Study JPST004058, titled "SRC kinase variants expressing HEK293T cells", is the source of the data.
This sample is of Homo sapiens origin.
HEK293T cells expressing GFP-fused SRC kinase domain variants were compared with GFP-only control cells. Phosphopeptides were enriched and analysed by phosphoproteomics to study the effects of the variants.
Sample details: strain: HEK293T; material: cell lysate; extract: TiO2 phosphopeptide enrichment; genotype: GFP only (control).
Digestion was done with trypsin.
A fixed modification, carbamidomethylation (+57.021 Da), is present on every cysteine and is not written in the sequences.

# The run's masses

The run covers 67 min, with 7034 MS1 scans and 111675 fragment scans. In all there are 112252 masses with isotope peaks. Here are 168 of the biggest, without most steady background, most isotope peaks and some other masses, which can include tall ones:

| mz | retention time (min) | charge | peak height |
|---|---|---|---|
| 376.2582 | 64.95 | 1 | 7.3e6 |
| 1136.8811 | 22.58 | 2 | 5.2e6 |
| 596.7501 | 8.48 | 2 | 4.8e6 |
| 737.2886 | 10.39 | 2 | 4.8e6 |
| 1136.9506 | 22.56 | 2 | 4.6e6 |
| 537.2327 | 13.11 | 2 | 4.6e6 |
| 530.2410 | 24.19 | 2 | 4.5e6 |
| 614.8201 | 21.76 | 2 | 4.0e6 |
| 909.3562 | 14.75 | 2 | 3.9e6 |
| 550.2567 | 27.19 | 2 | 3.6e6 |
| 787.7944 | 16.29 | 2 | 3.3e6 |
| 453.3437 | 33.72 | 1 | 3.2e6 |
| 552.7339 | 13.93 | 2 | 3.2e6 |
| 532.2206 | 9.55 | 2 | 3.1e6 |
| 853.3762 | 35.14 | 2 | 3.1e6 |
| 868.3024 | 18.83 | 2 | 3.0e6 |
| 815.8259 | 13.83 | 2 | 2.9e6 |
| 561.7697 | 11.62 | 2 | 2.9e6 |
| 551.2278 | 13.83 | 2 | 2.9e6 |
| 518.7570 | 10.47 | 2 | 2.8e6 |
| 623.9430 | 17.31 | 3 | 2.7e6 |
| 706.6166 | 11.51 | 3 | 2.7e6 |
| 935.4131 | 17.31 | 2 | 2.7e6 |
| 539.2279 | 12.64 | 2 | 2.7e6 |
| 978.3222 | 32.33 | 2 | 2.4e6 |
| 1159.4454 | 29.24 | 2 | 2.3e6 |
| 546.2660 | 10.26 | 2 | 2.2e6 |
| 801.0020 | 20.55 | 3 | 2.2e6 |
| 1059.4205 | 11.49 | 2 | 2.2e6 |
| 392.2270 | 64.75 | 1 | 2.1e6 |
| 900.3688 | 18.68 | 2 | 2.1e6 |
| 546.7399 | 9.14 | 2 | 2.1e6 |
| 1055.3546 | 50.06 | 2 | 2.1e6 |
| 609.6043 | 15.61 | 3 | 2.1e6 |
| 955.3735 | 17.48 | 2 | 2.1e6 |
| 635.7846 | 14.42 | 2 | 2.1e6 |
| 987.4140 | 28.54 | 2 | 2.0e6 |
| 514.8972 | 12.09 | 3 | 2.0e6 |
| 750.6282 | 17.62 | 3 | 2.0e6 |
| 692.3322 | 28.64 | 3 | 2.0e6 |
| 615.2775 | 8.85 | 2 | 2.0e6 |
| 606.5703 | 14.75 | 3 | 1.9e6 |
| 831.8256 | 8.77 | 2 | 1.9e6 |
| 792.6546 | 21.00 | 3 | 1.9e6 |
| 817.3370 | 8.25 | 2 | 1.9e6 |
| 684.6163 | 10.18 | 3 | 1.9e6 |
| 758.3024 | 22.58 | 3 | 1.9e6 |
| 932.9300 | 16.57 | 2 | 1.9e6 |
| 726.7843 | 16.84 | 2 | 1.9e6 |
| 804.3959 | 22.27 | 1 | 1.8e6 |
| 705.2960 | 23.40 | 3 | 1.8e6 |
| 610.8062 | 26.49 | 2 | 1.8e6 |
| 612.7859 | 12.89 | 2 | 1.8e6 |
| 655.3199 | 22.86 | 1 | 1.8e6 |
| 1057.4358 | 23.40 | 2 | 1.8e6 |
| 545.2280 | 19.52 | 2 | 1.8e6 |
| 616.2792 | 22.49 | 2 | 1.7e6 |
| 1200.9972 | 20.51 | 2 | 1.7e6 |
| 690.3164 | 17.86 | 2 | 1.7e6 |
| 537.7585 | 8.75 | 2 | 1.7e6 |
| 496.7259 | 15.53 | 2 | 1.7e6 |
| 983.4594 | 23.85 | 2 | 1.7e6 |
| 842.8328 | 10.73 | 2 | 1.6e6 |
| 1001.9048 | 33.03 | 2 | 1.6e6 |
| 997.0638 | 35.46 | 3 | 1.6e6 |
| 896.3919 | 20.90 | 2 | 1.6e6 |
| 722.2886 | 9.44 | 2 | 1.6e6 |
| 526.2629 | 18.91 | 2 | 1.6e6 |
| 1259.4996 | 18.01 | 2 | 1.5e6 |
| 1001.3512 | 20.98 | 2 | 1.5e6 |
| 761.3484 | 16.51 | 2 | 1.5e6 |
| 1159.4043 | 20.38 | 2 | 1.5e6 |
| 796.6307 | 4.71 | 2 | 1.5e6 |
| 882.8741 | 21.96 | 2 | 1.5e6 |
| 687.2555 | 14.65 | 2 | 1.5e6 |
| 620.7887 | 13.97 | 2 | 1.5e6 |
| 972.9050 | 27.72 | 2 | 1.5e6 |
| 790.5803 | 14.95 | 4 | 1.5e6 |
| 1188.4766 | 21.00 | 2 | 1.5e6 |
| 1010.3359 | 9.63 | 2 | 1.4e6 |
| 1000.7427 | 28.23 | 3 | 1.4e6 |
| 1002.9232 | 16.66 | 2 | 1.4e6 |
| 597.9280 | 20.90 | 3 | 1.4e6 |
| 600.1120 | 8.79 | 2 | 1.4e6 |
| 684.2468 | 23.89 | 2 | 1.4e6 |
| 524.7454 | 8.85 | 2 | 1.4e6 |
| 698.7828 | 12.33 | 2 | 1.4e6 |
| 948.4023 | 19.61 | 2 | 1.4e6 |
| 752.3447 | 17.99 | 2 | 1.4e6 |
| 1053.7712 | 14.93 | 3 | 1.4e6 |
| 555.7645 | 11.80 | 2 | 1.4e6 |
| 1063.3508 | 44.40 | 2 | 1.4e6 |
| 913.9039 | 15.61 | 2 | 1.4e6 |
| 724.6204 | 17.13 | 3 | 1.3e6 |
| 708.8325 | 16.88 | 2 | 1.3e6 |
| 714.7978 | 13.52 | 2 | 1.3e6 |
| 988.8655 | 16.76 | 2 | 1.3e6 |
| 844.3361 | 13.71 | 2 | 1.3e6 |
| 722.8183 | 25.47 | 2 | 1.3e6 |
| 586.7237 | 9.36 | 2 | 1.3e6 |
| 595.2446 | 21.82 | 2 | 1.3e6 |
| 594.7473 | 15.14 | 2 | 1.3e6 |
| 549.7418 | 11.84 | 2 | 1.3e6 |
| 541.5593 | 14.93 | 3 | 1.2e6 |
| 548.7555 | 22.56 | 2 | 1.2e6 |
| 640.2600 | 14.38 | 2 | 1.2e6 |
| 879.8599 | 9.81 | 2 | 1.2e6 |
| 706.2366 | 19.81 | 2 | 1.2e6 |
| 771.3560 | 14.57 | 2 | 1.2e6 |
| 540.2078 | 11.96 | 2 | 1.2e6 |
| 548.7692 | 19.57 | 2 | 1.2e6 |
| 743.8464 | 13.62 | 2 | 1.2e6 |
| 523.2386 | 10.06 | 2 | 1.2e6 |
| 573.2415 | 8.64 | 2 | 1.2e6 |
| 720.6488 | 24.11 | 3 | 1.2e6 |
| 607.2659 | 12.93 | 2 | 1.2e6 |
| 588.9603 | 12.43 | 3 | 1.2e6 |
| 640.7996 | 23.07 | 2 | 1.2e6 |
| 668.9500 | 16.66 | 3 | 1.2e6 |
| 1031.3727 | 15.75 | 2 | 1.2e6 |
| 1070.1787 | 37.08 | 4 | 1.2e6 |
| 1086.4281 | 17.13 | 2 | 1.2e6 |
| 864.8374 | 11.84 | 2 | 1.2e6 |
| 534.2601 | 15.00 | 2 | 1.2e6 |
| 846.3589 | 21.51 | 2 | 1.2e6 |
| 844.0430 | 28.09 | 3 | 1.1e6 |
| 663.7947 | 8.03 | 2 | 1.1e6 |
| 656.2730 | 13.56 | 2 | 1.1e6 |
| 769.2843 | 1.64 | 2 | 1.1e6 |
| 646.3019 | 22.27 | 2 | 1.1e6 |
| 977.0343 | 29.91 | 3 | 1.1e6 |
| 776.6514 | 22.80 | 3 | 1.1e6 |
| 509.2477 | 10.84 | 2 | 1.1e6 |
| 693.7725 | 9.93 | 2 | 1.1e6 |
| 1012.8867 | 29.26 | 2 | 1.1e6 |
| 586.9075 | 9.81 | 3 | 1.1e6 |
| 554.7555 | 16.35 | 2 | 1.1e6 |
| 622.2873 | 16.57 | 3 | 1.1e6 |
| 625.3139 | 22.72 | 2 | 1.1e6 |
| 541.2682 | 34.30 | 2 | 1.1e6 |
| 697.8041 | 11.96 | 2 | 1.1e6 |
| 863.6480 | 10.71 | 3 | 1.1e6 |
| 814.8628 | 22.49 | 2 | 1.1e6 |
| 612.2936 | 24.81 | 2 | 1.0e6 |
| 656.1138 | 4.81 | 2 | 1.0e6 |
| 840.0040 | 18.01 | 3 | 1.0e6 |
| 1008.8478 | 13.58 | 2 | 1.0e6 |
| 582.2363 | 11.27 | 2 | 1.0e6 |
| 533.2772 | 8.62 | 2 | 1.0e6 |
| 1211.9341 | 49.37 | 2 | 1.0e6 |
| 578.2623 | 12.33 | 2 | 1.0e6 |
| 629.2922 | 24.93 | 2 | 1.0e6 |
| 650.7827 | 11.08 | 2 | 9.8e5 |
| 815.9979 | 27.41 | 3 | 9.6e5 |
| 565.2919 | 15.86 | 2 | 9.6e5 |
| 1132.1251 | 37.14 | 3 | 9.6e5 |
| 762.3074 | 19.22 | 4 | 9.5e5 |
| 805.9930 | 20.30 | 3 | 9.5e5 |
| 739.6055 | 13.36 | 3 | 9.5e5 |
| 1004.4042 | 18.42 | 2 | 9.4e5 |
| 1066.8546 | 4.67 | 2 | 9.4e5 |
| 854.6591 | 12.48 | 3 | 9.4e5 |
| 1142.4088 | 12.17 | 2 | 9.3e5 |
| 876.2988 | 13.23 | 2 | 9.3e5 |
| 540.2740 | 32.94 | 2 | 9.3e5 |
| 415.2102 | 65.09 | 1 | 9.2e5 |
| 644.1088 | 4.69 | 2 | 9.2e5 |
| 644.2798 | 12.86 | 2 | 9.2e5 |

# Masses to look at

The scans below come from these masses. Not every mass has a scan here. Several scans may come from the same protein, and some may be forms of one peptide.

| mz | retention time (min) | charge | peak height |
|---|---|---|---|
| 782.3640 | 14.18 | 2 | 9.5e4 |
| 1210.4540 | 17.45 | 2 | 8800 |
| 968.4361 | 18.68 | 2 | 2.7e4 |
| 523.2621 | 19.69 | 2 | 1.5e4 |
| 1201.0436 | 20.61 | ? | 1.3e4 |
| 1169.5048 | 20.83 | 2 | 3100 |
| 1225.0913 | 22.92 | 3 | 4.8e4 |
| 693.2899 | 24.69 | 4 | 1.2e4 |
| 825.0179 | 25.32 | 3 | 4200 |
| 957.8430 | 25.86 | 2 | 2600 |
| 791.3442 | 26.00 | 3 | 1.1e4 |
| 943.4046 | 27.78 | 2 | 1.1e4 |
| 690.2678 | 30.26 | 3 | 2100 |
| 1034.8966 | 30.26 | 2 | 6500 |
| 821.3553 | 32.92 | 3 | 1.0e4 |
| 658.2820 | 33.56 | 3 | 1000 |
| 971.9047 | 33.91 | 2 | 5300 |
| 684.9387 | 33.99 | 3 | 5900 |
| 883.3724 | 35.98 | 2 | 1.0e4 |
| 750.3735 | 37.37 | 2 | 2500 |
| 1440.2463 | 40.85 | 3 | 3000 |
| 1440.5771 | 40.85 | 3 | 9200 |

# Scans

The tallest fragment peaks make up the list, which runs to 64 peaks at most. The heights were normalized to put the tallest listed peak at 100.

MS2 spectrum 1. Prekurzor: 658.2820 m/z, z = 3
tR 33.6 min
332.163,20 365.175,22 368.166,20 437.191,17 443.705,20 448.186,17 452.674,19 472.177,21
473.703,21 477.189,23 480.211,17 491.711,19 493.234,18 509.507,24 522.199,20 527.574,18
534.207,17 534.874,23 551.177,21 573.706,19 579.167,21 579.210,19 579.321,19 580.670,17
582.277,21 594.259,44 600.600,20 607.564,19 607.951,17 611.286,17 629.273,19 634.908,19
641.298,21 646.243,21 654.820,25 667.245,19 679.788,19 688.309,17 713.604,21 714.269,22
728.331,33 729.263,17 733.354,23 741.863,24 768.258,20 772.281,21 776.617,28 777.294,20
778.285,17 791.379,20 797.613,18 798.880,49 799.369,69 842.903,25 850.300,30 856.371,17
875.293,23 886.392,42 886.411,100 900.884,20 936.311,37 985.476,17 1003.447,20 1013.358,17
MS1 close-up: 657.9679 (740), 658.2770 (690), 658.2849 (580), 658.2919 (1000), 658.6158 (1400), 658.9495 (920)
Candidates:
* SSSMSS[+79.9663]IDLVSASDDVHR: tentative, 45%
* SSSMS[+79.9663]SIDLVSASDDVHR: tentative, 40%
The fragments leave the site open.
Ion assignments for the leading candidate:
- 641.298: y5
- 728.331: y6
- 799.369: y7
- 886.392: y8
- 443.705: y8²⁺
- 985.476: y9
- 493.234: y9²⁺
- 856.371: y15²⁺
- 629.273: y17³⁺
- 875.293: b8
- 654.820: y12-H2O²⁺
- 741.863: y14-H3PO4²⁺
- 777.294: b8-H3PO4

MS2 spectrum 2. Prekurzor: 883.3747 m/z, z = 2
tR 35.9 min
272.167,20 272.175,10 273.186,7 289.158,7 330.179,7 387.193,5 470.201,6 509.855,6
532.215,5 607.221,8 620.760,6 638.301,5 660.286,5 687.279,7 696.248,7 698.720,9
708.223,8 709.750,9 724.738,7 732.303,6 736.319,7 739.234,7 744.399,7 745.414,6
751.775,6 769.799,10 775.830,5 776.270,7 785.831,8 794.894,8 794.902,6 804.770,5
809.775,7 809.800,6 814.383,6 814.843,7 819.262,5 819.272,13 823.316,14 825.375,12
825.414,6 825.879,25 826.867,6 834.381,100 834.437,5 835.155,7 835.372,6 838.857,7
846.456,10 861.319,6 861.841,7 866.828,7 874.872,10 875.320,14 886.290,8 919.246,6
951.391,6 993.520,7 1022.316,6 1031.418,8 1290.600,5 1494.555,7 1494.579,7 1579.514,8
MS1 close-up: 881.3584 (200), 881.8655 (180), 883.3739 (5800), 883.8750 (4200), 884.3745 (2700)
Candidates:
* HKSS[+79.9663]SSFT[+79.9663]PFIDPR: doubtful, 20%
* HKS[+79.9663]SSSFT[+79.9663]PFIDPR: doubtful, 15%
* HKSSS[+79.9663]SFT[+79.9663]PFIDPR: doubtful, 10%
* HKSS[+79.9663]SS[+79.9663]FTPFIDPR: doubtful, 10%
The fragments leave the site open.
Ion assignments for the leading candidate:
- 272.175: y2
- 387.193: y3
- 744.399: y6
- 814.843: y13²⁺
- 607.221: b5
- 1494.579: b12
- 823.316: b7-H2O
- 834.381: precursor-H3PO4²⁺
- 874.872: precursor-NH3²⁺

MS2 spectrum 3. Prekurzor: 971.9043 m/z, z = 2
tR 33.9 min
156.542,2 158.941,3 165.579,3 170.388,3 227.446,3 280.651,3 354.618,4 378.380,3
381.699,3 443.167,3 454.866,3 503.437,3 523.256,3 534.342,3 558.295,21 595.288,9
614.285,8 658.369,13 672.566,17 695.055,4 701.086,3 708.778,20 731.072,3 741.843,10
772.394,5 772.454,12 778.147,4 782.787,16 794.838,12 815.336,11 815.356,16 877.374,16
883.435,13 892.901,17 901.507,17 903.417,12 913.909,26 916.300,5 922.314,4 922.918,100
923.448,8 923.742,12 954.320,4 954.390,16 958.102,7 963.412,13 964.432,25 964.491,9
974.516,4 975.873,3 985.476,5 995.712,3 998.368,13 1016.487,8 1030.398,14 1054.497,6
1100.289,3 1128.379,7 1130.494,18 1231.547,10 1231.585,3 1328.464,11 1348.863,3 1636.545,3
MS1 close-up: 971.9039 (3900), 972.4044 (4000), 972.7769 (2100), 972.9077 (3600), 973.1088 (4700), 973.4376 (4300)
Candidates:
* GSLTGS[+79.9663]ETDNEDVYTFK: tentative, 45%
* GSLT[+79.9663]GSETDNEDVYTFK: tentative, 40%
The fragments leave the site open.
Ion assignments for the leading candidate:
- 558.295: y4
- 772.394: y6
- 1130.494: y9
- 1231.547: y10
- 883.435: y7-H2O
- 614.285: b7-H3PO4
- 922.918: precursor-H3PO4²⁺

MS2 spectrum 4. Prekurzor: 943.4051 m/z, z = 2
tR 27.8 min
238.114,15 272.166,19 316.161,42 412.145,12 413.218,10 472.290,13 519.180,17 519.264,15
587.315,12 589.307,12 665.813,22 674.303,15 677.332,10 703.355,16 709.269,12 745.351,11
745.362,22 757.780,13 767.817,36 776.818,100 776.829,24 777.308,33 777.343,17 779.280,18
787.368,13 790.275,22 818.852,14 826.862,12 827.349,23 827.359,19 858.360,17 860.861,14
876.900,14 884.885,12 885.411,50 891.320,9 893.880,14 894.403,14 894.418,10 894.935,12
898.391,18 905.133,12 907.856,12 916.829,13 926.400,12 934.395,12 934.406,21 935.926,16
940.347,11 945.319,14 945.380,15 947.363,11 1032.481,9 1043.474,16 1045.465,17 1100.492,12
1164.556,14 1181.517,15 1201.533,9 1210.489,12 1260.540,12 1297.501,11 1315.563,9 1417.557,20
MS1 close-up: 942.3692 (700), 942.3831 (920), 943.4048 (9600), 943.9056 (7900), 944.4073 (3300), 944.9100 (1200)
Candidates: unknown

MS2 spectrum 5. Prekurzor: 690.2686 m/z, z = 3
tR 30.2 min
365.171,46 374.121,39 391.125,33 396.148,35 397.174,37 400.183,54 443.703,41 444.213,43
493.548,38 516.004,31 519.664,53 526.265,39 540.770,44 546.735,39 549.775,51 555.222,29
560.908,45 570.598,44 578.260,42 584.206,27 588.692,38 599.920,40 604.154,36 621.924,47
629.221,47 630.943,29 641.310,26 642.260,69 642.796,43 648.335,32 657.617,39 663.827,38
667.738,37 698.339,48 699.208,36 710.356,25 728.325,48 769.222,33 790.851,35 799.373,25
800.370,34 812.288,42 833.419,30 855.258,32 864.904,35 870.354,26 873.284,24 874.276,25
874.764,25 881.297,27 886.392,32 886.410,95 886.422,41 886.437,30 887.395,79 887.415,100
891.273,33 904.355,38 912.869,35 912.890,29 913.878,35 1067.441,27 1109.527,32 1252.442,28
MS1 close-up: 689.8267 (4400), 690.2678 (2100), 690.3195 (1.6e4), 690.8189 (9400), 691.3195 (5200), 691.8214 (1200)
Candidates:
* S[+79.9663]SSM[+15.9949]SS[+79.9663]IDLVSASDDVHR: doubtful, 35%
* SS[+79.9663]SM[+15.9949]SS[+79.9663]IDLVSASDDVHR: doubtful, 25%
* SSS[+79.9663]M[+15.9949]SS[+79.9663]IDLVSASDDVHR: doubtful, 20%
* S[+79.9663]SSM[+15.9949]S[+79.9663]SIDLVSASDDVHR: doubtful, 10%
The fragments leave the site open.
Ion assignments for the leading candidate:
- 526.265: y4
- 641.310: y5
- 728.325: y6
- 799.373: y7
- 400.183: y7²⁺
- 886.410: y8
- 443.703: y8²⁺
- 549.775: y10²⁺
- 663.827: y12²⁺
- 790.851: y14²⁺
- 540.770: y10-H2O²⁺
- 698.339: y13-H3PO4²⁺
- 391.125: b4-H3PO4
- 873.284: b8-H3PO4
- 1252.442: b11-H2O
- 657.617: precursor-H3PO4³⁺

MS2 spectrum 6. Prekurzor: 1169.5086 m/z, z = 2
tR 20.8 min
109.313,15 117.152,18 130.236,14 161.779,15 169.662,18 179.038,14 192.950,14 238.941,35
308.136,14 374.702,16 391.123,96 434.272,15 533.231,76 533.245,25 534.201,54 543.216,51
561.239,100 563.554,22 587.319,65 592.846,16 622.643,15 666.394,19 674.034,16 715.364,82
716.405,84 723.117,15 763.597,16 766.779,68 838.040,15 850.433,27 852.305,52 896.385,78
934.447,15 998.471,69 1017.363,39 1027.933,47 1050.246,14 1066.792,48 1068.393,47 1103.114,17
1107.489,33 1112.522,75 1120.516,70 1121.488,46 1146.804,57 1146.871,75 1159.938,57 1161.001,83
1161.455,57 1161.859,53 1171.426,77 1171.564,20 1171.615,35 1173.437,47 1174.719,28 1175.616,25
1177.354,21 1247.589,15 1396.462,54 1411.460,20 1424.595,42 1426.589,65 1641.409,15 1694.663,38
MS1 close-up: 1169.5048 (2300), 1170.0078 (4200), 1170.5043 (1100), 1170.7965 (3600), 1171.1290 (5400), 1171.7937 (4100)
Candidates:
* NEM[+15.9949]GIPQQTTS[+79.9663]PENAGPQNTK: leaning, 75%
* NEM[+15.9949]GIPQQTT[+79.9663]SPENAGPQNTK: doubtful, 10%
The fragments leave the site open.
Ion assignments for the leading candidate:
- 587.319: y5
- 715.364: y7
- 1424.595: y13
- 391.123: b3
- 561.239: b5
- 1694.663: b15
- 543.216: b5-H2O
- 896.385: b8-H2O
- 533.231: a5
- 1120.516: precursor-H3PO4²⁺
- 1161.001: precursor-NH3²⁺

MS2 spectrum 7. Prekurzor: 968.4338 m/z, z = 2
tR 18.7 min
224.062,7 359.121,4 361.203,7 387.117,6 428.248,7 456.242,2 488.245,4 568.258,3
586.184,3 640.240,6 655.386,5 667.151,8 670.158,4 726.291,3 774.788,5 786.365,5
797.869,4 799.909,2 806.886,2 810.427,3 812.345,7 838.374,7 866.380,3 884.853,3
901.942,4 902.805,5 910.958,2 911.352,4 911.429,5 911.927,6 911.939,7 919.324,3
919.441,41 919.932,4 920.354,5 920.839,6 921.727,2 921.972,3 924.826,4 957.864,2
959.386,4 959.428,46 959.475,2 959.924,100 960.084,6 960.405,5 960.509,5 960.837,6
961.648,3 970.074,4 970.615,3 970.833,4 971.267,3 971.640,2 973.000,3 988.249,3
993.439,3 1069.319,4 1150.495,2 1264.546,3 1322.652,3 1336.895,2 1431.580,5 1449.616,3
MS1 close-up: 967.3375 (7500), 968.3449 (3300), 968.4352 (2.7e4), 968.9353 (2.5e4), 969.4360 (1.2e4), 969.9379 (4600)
Candidates: not identified

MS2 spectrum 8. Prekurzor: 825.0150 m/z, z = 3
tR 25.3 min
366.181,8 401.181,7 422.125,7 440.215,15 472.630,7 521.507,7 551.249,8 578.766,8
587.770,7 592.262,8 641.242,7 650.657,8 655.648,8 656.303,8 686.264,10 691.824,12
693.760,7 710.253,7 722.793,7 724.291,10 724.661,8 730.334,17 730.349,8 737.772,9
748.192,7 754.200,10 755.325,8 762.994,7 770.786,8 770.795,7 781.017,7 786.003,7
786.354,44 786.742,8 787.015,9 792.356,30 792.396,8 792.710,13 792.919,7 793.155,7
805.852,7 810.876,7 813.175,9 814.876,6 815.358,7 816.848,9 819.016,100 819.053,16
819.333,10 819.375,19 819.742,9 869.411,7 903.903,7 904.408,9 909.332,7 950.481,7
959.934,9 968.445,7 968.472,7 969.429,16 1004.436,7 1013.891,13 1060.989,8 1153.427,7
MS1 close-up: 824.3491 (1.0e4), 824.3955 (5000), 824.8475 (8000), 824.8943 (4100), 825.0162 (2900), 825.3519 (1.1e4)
Candidates:
* EGS[+79.9663]LAEADHTAHEEMEAHTTVK: leaning, 70%
Ion assignments:
- 587.770: y10²⁺
- 656.303: y11²⁺
- 691.824: y12²⁺
- 810.876: y14²⁺
- 903.903: y16²⁺
- 968.445: y17²⁺
- 762.994: y20³⁺
- 909.332: b16²⁺
- 578.766: y10-H2O²⁺
- 959.934: y17-NH3²⁺
- 440.215: b5-H3PO4
- 755.325: b8-H3PO4
- 641.242: b12-H2O²⁺
- 792.356: precursor-H3PO4³⁺
- 819.016: precursor-H2O³⁺
- 819.333: precursor-NH3³⁺
- 904.408: y16²⁺ isotope

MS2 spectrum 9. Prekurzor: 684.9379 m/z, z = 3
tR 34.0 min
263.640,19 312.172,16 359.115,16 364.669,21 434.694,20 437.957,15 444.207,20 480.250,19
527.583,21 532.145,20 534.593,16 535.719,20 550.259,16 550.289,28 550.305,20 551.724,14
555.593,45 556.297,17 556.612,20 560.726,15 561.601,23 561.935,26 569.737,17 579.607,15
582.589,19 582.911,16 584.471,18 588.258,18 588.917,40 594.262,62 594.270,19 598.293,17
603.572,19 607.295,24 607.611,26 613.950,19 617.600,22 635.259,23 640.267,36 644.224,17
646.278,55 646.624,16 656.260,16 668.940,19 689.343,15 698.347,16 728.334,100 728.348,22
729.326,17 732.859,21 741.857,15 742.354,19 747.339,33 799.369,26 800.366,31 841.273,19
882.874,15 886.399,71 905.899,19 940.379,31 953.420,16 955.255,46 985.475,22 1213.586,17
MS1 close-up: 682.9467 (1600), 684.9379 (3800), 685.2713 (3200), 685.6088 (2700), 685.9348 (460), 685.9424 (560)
Candidates:
* S[+79.9663]SSMSS[+79.9663]IDLVSASDDVHR: tentative, 40%
* SS[+79.9663]SMSS[+79.9663]IDLVSASDDVHR: doubtful, 25%
* SSS[+79.9663]MSS[+79.9663]IDLVSASDDVHR: doubtful, 20%
The fragments leave the site open.
Ion assignments for the leading candidate:
- 312.172: y2
- 263.640: y4²⁺
- 728.334: y6
- 364.669: y6²⁺
- 799.369: y7
- 886.399: y8
- 985.475: y9
- 1213.586: y11
- 607.295: y11²⁺
- 747.339: y13²⁺
- 955.255: b8
- 434.694: y8-H2O²⁺
- 598.293: y11-H2O²⁺
- 698.347: y13-H3PO4²⁺
- 741.857: y14-H3PO4²⁺
- 742.354: y14-H3PO4²⁺ isotope

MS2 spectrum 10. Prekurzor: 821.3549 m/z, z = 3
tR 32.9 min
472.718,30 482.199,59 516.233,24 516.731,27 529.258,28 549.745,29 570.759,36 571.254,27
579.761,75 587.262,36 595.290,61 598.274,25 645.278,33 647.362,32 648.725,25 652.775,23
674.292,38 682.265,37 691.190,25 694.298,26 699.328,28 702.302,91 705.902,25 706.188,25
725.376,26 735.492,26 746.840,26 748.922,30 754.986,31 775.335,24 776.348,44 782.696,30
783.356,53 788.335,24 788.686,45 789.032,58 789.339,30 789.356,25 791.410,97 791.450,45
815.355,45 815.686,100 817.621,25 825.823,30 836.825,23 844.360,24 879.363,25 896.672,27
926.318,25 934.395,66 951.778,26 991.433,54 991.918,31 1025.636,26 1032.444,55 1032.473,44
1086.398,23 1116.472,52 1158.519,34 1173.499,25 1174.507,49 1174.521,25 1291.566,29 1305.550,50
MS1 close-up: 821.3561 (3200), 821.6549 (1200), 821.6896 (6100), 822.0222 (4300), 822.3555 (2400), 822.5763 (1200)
Candidates:
* SRWDETPASQMGGST[+79.9663]PVLT[+79.9663]PGK: leaning, 75%
* SRWDETPASQMGGS[+79.9663]TPVLT[+79.9663]PGK: doubtful, 25%
The fragments leave the site open.
Ion assignments for the leading candidate:
- 482.199: y4
- 595.290: y5
- 791.410: y7
- 1116.472: y10
- 1173.499: y11
- 587.262: y11²⁺
- 652.775: y12²⁺
- 844.360: y16²⁺
- 674.292: b5
- 775.335: b6
- 1158.519: b10
- 579.761: b10²⁺
- 645.278: b11²⁺
- 702.302: b13²⁺
- 934.395: b17²⁺
- 549.745: y10-H2O²⁺
- 746.840: y15-H3PO4²⁺
- 570.759: b10-H2O²⁺
- 571.254: b10-NH3²⁺
- 1032.444: b19-H3PO4²⁺
- 788.686: precursor-H3PO4³⁺
- 815.355: precursor-H2O³⁺
- 815.686: precursor-NH3³⁺

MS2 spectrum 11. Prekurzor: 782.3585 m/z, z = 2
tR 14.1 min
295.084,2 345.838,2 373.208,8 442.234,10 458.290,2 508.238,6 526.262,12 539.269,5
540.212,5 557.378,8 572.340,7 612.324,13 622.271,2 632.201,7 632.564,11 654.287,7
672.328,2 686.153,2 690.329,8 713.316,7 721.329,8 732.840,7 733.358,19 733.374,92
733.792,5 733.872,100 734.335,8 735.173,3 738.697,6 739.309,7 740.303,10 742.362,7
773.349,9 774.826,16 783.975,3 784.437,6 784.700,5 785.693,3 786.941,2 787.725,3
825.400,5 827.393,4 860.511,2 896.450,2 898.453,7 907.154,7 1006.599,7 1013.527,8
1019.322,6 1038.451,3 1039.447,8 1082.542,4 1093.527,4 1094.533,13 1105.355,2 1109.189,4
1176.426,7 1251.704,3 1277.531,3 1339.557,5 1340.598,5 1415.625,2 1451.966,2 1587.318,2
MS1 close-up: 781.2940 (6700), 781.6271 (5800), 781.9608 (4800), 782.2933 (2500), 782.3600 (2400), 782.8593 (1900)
Candidates:
* PKDGQDAIAQS[+79.9663]PEK: tentative, 60%
Ion assignments:
- 373.208: y3
- 540.212: y4
- 739.309: y6
- 1038.451: y9
- 526.262: b5
- 825.400: b8
- 896.450: b9
- 442.234: y4-H3PO4
- 1093.527: b11-H3PO4
- 733.374: precursor-H3PO4²⁺
- 773.349: precursor-H2O²⁺
- 733.872: precursor-H3PO4²⁺ isotope

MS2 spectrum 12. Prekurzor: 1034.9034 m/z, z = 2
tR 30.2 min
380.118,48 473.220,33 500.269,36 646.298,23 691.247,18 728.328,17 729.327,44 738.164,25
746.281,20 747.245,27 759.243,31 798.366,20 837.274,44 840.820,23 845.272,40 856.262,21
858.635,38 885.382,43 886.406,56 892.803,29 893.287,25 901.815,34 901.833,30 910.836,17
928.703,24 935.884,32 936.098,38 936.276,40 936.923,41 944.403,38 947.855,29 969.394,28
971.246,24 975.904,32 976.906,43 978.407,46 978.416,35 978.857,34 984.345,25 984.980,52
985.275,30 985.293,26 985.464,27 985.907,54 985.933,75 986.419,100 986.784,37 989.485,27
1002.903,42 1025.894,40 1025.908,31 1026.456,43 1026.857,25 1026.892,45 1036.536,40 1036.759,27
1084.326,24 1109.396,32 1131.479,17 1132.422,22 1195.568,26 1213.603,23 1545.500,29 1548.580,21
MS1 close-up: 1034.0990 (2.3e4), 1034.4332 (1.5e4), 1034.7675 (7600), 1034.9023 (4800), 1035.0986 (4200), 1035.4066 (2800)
Candidates:
* S[+79.9663]SSM[+15.9949]SS[+79.9663]IDLVSASDDVHR: doubtful, 20%
* S[+79.9663]SSM[+15.9949]S[+79.9663]SIDLVSASDDVHR: doubtful, 20%
* S[+79.9663]SS[+79.9663]M[+15.9949]SSIDLVSASDDVHR: doubtful, 15%
* S[+79.9663]S[+79.9663]SM[+15.9949]SSIDLVSASDDVHR: doubtful, 10%
The fragments leave the site open.
Ion assignments for the leading candidate:
- 728.328: y6
- 886.406: y8
- 985.464: y9
- 1213.603: y11
- 971.246: b8
- 1084.326: b9
- 947.855: b17²⁺
- 1195.568: y11-H2O
- 985.907: precursor-H3PO4²⁺
- 1002.903: precursor-CH4SO²⁺
- 1025.894: precursor-H2O²⁺

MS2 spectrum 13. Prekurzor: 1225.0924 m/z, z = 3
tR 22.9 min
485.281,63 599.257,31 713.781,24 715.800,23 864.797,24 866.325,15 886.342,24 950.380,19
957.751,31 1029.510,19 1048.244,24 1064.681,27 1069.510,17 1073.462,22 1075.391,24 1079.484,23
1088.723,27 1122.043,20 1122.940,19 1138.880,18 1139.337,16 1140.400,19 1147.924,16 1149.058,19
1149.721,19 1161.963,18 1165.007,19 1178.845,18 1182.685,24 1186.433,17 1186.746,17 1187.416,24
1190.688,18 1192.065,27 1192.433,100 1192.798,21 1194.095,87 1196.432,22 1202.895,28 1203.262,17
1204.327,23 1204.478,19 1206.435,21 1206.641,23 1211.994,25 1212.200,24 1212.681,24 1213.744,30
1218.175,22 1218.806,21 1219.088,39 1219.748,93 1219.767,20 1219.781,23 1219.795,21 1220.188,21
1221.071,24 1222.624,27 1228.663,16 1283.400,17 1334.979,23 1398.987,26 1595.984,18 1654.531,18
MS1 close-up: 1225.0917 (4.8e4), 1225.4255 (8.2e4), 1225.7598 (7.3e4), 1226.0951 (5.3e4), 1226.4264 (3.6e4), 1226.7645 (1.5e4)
Candidates:
* DLHS[+79.9663]DDNEEES[+79.9663]DEVEDNDNDS[+79.9663]EMERPVNR: tentative, 50%
Ion assignments:
- 485.281: y4
- 599.257: y9²⁺
- 713.781: y11²⁺
- 1398.987: y22²⁺
- 1654.531: y26²⁺
- 1186.746: y28³⁺
- 1196.432: y19-H2O²⁺
- 1192.433: precursor-H3PO4³⁺
- 1219.088: precursor-H2O³⁺

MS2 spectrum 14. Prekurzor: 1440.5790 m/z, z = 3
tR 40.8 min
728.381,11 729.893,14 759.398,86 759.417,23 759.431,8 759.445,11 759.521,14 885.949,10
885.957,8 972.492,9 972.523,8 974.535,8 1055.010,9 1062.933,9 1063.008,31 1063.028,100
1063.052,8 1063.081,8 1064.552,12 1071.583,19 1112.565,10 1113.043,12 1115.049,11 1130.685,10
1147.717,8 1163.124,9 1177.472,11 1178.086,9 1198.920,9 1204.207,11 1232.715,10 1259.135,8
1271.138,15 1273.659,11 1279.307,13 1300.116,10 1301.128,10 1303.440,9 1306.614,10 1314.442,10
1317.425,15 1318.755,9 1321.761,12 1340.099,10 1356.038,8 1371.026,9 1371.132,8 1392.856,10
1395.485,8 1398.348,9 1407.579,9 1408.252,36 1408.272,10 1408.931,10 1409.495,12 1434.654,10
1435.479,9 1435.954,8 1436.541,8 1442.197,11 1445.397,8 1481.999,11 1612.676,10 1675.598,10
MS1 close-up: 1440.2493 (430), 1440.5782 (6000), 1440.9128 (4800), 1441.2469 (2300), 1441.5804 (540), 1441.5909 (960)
Candidates:
* DETEYEYS[+79.9663]GS[+79.9663]EEEEEEVPEQEGEPSSIVNVPGESTLR selected as M+1: doubtful, 20%
* DET[+79.9663]EYEYS[+79.9663]GSEEEEEEVPEQEGEPSSIVNVPGESTLR selected as M+1: doubtful, 10%
* DET[+79.9663]EYEYSGS[+79.9663]EEEEEEVPEQEGEPSSIVNVPGESTLR selected as M+1: doubtful, 10%
The fragments leave the site open.
Ion assignments for the leading candidate:
- 759.398: y7
- 972.523: y9
- 1071.583: y10
- 885.949: y17²⁺
- 1063.028: y20²⁺
- 1112.565: y21²⁺
- 1407.579: precursor-H3PO4³⁺

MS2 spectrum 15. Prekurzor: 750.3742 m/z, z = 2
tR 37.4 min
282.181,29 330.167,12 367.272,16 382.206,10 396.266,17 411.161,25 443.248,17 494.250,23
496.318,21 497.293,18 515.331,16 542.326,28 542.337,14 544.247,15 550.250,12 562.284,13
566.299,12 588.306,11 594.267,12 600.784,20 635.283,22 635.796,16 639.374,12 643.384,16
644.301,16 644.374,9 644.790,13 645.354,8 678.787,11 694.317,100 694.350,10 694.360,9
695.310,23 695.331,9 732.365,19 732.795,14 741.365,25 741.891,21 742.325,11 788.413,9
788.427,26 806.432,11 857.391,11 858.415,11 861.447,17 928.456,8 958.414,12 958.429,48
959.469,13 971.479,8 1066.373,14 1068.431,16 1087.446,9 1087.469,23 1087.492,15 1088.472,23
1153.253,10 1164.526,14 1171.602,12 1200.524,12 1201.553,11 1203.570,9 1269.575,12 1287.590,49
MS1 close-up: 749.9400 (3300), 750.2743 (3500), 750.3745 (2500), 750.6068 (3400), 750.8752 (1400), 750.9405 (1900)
Candidates:
* VLSLETYPVSS[+79.9663]PK: fairly confident, 85%
* VLSLETYPVS[+79.9663]SPK: doubtful, 15%
The fragments leave the site open.
Ion assignments for the leading candidate:
- 411.161: y3
- 694.317: y6
- 857.391: y7
- 958.429: y8
- 1087.469: y9
- 544.247: y9²⁺
- 600.784: y10²⁺
- 1287.590: y11
- 644.301: y11²⁺
- 542.326: b5
- 806.432: b7
- 1269.575: y11-H2O
- 635.283: y11-H2O²⁺
- 635.796: y11-NH3²⁺
- 282.181: b3-H2O
- 788.413: b7-H2O
- 741.365: precursor-H2O²⁺
- 330.167: int SLE
- 443.248: int LSLE
- 1088.472: y9 isotope

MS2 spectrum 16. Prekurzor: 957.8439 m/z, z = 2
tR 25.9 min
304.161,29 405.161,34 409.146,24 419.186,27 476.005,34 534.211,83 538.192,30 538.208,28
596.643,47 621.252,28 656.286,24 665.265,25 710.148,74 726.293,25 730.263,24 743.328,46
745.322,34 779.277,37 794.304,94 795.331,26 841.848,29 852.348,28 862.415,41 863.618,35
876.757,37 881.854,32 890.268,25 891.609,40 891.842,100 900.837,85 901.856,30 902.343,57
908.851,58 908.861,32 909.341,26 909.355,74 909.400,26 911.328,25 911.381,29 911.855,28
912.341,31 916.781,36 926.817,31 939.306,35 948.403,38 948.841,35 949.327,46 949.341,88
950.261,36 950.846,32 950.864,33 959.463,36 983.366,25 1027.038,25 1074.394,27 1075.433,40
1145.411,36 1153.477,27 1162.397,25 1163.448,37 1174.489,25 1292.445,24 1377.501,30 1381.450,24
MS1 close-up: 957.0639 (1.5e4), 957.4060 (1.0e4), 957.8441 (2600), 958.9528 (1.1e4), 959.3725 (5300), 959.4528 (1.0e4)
Candidates:
* QLS[+79.9663]ESESS[+79.9663]LEMDDER: leaning, 70%
* QLSES[+79.9663]ESS[+79.9663]LEMDDER: doubtful, 15%
* QLS[+79.9663]ESES[+79.9663]SLEMDDER: doubtful, 5%
* QLSESES[+79.9663]S[+79.9663]LEMDDER: doubtful, 5%
The fragments leave the site open.
Ion assignments for the leading candidate:
- 304.161: y2
- 419.186: y3
- 534.211: y4
- 665.265: y5
- 794.304: y6
- 1074.394: y8
- 1377.501: y11
- 409.146: b3
- 538.192: b4
- 1381.450: b11
- 656.286: b6-H3PO4
- 743.328: b7-H3PO4
- 908.851: precursor-H3PO4²⁺
- 948.841: precursor-H2O²⁺
- 949.327: precursor-NH3²⁺
- 909.355: precursor-H3PO4²⁺ isotope

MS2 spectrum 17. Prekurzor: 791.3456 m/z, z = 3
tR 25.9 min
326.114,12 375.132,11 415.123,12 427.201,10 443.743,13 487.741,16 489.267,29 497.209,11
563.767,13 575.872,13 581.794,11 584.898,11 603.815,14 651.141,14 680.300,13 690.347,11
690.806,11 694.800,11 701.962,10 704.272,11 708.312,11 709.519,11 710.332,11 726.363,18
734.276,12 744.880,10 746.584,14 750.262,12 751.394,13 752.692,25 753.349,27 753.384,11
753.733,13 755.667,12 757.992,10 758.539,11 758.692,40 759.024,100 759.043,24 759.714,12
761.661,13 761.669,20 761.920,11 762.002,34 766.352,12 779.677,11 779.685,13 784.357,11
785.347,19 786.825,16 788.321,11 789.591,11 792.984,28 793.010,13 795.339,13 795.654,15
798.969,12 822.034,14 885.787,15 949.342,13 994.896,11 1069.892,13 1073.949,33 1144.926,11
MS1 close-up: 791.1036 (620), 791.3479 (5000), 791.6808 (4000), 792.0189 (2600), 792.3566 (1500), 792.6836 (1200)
Candidates:
* KPSTSS[+79.9663]VTS[+79.9663]DEKVDYVQVDK: doubtful, 5%
* KPSTS[+79.9663]S[+79.9663]VTSDEKVDYVQVDK: doubtful, 5%
* KPSTS[+79.9663]SVTS[+79.9663]DEKVDYVQVDK: doubtful, 5%
* KPS[+79.9663]TSSVTS[+79.9663]DEKVDYVQVDK: doubtful, 5%
The fragments leave the site open.
Ion assignments for the leading candidate:
- 489.267: y4
- 751.394: y6
- 1073.949: y18²⁺
- 704.272: b12²⁺
- 758.692: precursor-H3PO4³⁺
- 785.347: precursor-H2O³⁺
- 759.024: precursor-H3PO4³⁺ isotope

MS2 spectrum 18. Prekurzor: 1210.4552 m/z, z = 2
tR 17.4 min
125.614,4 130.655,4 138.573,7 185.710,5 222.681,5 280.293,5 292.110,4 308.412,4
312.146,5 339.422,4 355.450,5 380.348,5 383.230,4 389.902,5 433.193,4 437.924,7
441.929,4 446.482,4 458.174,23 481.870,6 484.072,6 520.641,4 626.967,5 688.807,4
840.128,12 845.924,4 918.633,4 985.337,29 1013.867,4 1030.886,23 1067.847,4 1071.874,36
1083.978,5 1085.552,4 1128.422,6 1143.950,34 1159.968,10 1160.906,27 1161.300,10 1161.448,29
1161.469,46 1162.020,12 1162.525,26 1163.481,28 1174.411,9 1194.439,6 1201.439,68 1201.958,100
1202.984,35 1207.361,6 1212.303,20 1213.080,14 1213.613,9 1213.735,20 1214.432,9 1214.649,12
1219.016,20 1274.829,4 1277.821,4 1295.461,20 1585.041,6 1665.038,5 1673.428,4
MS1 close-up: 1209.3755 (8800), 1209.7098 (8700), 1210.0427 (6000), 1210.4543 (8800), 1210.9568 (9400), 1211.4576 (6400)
Candidates: no peptide assigned

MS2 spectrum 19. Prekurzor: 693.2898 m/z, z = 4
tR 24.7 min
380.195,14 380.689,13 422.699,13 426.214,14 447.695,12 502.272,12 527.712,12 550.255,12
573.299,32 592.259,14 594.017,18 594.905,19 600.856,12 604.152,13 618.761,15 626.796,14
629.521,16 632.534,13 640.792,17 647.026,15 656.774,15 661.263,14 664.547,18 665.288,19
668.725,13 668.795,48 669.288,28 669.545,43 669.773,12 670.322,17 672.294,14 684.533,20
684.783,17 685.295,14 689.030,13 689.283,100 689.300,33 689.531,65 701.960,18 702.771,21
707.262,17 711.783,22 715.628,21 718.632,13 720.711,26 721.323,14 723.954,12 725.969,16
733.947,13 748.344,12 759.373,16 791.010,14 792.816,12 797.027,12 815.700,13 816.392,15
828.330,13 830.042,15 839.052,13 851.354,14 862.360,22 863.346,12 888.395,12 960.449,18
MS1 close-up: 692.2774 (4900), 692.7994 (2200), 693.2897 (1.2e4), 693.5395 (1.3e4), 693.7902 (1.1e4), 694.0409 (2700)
Candidates:
* WDET[+79.9663]PKTERDT[+79.9663]PGHGSGWAETPR: tentative, 40%
* WDETPKT[+79.9663]ERDT[+79.9663]PGHGSGWAETPR: doubtful, 10%
* WDET[+79.9663]PKTERDTPGHGS[+79.9663]GWAETPR: doubtful, 5%
The fragments leave the site open.
Ion assignments for the leading candidate:
- 573.299: y5
- 759.373: y6
- 380.195: y6²⁺
- 816.392: y7
- 960.449: y9
- 669.773: b10²⁺
- 661.263: b10-NH3²⁺
- 668.795: precursor-H3PO4⁴⁺
- 689.030: precursor-NH3⁴⁺

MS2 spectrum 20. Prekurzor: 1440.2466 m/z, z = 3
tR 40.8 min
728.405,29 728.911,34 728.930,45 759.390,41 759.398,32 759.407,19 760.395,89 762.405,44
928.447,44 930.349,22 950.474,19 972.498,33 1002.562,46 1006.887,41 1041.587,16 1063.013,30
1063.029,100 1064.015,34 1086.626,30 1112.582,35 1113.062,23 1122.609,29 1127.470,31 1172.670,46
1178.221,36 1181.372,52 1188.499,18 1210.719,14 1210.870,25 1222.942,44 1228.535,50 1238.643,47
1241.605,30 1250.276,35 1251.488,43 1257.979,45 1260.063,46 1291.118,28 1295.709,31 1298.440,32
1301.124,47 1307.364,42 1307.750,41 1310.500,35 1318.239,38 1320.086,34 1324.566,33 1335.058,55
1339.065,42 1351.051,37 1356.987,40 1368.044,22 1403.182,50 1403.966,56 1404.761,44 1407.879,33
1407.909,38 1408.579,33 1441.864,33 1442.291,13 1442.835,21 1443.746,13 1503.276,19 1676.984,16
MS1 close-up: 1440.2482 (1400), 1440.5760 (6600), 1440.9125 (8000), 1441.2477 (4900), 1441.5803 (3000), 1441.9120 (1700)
Candidates:
* DETEYEYS[+79.9663]GS[+79.9663]EEEEEEVPEQEGEPSSIVNVPGESTLR: doubtful, 20%
* DETEY[+79.9663]EY[+79.9663]SGSEEEEEEVPEQEGEPSSIVNVPGESTLR: doubtful, 15%
The fragments leave the site open.
Ion assignments for the leading candidate:
- 759.398: y7
- 972.498: y9
- 728.405: y14²⁺
- 1063.029: y20²⁺
- 1241.605: y23²⁺
- 930.349: b7
- 728.911: y14²⁺ isotope

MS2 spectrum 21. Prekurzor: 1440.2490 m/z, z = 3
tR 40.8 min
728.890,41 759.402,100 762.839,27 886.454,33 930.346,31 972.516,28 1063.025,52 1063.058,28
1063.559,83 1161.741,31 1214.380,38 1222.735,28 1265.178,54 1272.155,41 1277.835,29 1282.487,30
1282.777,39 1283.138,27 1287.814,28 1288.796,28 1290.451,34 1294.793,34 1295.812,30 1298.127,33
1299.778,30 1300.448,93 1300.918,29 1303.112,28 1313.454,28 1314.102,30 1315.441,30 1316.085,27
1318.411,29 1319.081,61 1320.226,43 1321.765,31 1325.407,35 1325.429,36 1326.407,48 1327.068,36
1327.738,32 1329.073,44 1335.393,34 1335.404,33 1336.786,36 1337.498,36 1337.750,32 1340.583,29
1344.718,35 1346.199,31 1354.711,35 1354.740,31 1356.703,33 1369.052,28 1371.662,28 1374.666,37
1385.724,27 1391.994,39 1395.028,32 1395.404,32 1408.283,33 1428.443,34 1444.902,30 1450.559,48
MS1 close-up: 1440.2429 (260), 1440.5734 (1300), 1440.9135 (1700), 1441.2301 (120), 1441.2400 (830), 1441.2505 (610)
Candidates:
* DETEYEYS[+79.9663]GS[+79.9663]EEEEEEVPEQEGEPSSIVNVPGESTLR: doubtful, 15%
* DETEY[+79.9663]EY[+79.9663]SGSEEEEEEVPEQEGEPSSIVNVPGESTLR: doubtful, 10%
The fragments leave the site open.
Ion assignments for the leading candidate:
- 759.402: y7
- 972.516: y9
- 1063.025: y20²⁺
- 930.346: b7

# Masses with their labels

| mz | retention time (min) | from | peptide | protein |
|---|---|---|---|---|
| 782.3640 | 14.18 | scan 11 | PKDGQDAIAQS[+79.9663]PEK (uncertain) | SLTM, if the peptide is right |
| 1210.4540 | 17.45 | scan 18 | unlabelled | - |
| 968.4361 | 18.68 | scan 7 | unlabelled | - |
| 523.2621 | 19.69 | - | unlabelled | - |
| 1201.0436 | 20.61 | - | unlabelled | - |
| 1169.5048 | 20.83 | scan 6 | NEM[+15.9949]GIPQQTTS[+79.9663]PENAGPQNTK (site uncertain) | DLGAP5 |
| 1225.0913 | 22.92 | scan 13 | DLHS[+79.9663]DDNEEES[+79.9663]DEVEDNDNDS[+79.9663]EMERPVNR (uncertain) | MLLT3, if the peptide is right |
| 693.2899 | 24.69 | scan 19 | WDET[+79.9663]PKTERDT[+79.9663]PGHGSGWAETPR (only a guess) | SF3B1, if the peptide is right |
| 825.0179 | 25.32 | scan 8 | EGS[+79.9663]LAEADHTAHEEMEAHTTVK (uncertain) | SLTM, if the peptide is right |
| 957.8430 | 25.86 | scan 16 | QLS[+79.9663]ESESS[+79.9663]LEMDDER (site uncertain) | CCDC6 |
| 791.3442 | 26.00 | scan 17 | KPSTSS[+79.9663]VTS[+79.9663]DEKVDYVQVDK (only a guess) | GAB2, if the peptide is right |
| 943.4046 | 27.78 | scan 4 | unlabelled | - |
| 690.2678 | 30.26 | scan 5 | S[+79.9663]SSM[+15.9949]SS[+79.9663]IDLVSASDDVHR (site uncertain) | CERT1 |
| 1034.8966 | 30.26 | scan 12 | S[+79.9663]SSM[+15.9949]SS[+79.9663]IDLVSASDDVHR (only a guess) | CERT1, if the peptide is right |
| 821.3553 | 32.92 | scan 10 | SRWDETPASQMGGST[+79.9663]PVLT[+79.9663]PGK (site uncertain) | SF3B1 |
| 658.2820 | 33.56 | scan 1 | SSSMSS[+79.9663]IDLVSASDDVHR (site uncertain) | CERT1 |
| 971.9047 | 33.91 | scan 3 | GSLTGS[+79.9663]ETDNEDVYTFK (site uncertain) | GAB2 |
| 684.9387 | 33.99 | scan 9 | S[+79.9663]SSMSS[+79.9663]IDLVSASDDVHR (site uncertain) | CERT1 |
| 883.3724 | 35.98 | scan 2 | HKSS[+79.9663]SSFT[+79.9663]PFIDPR (only a guess) | MAP4K4, if the peptide is right |
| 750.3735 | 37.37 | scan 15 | VLSLETYPVSS[+79.9663]PK (site uncertain) | ATP13A3 |
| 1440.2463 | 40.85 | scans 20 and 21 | DETEYEYS[+79.9663]GS[+79.9663]EEEEEEVPEQEGEPSSIVNVPGESTLR (only a guess) | MAP4K4, if the peptide is right |
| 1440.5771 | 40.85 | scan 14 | DETEYEYS[+79.9663]GS[+79.9663]EEEEEEVPEQEGEPSSIVNVPGESTLR selected as M+1 (only a guess) | MAP4K4, if the peptide is right |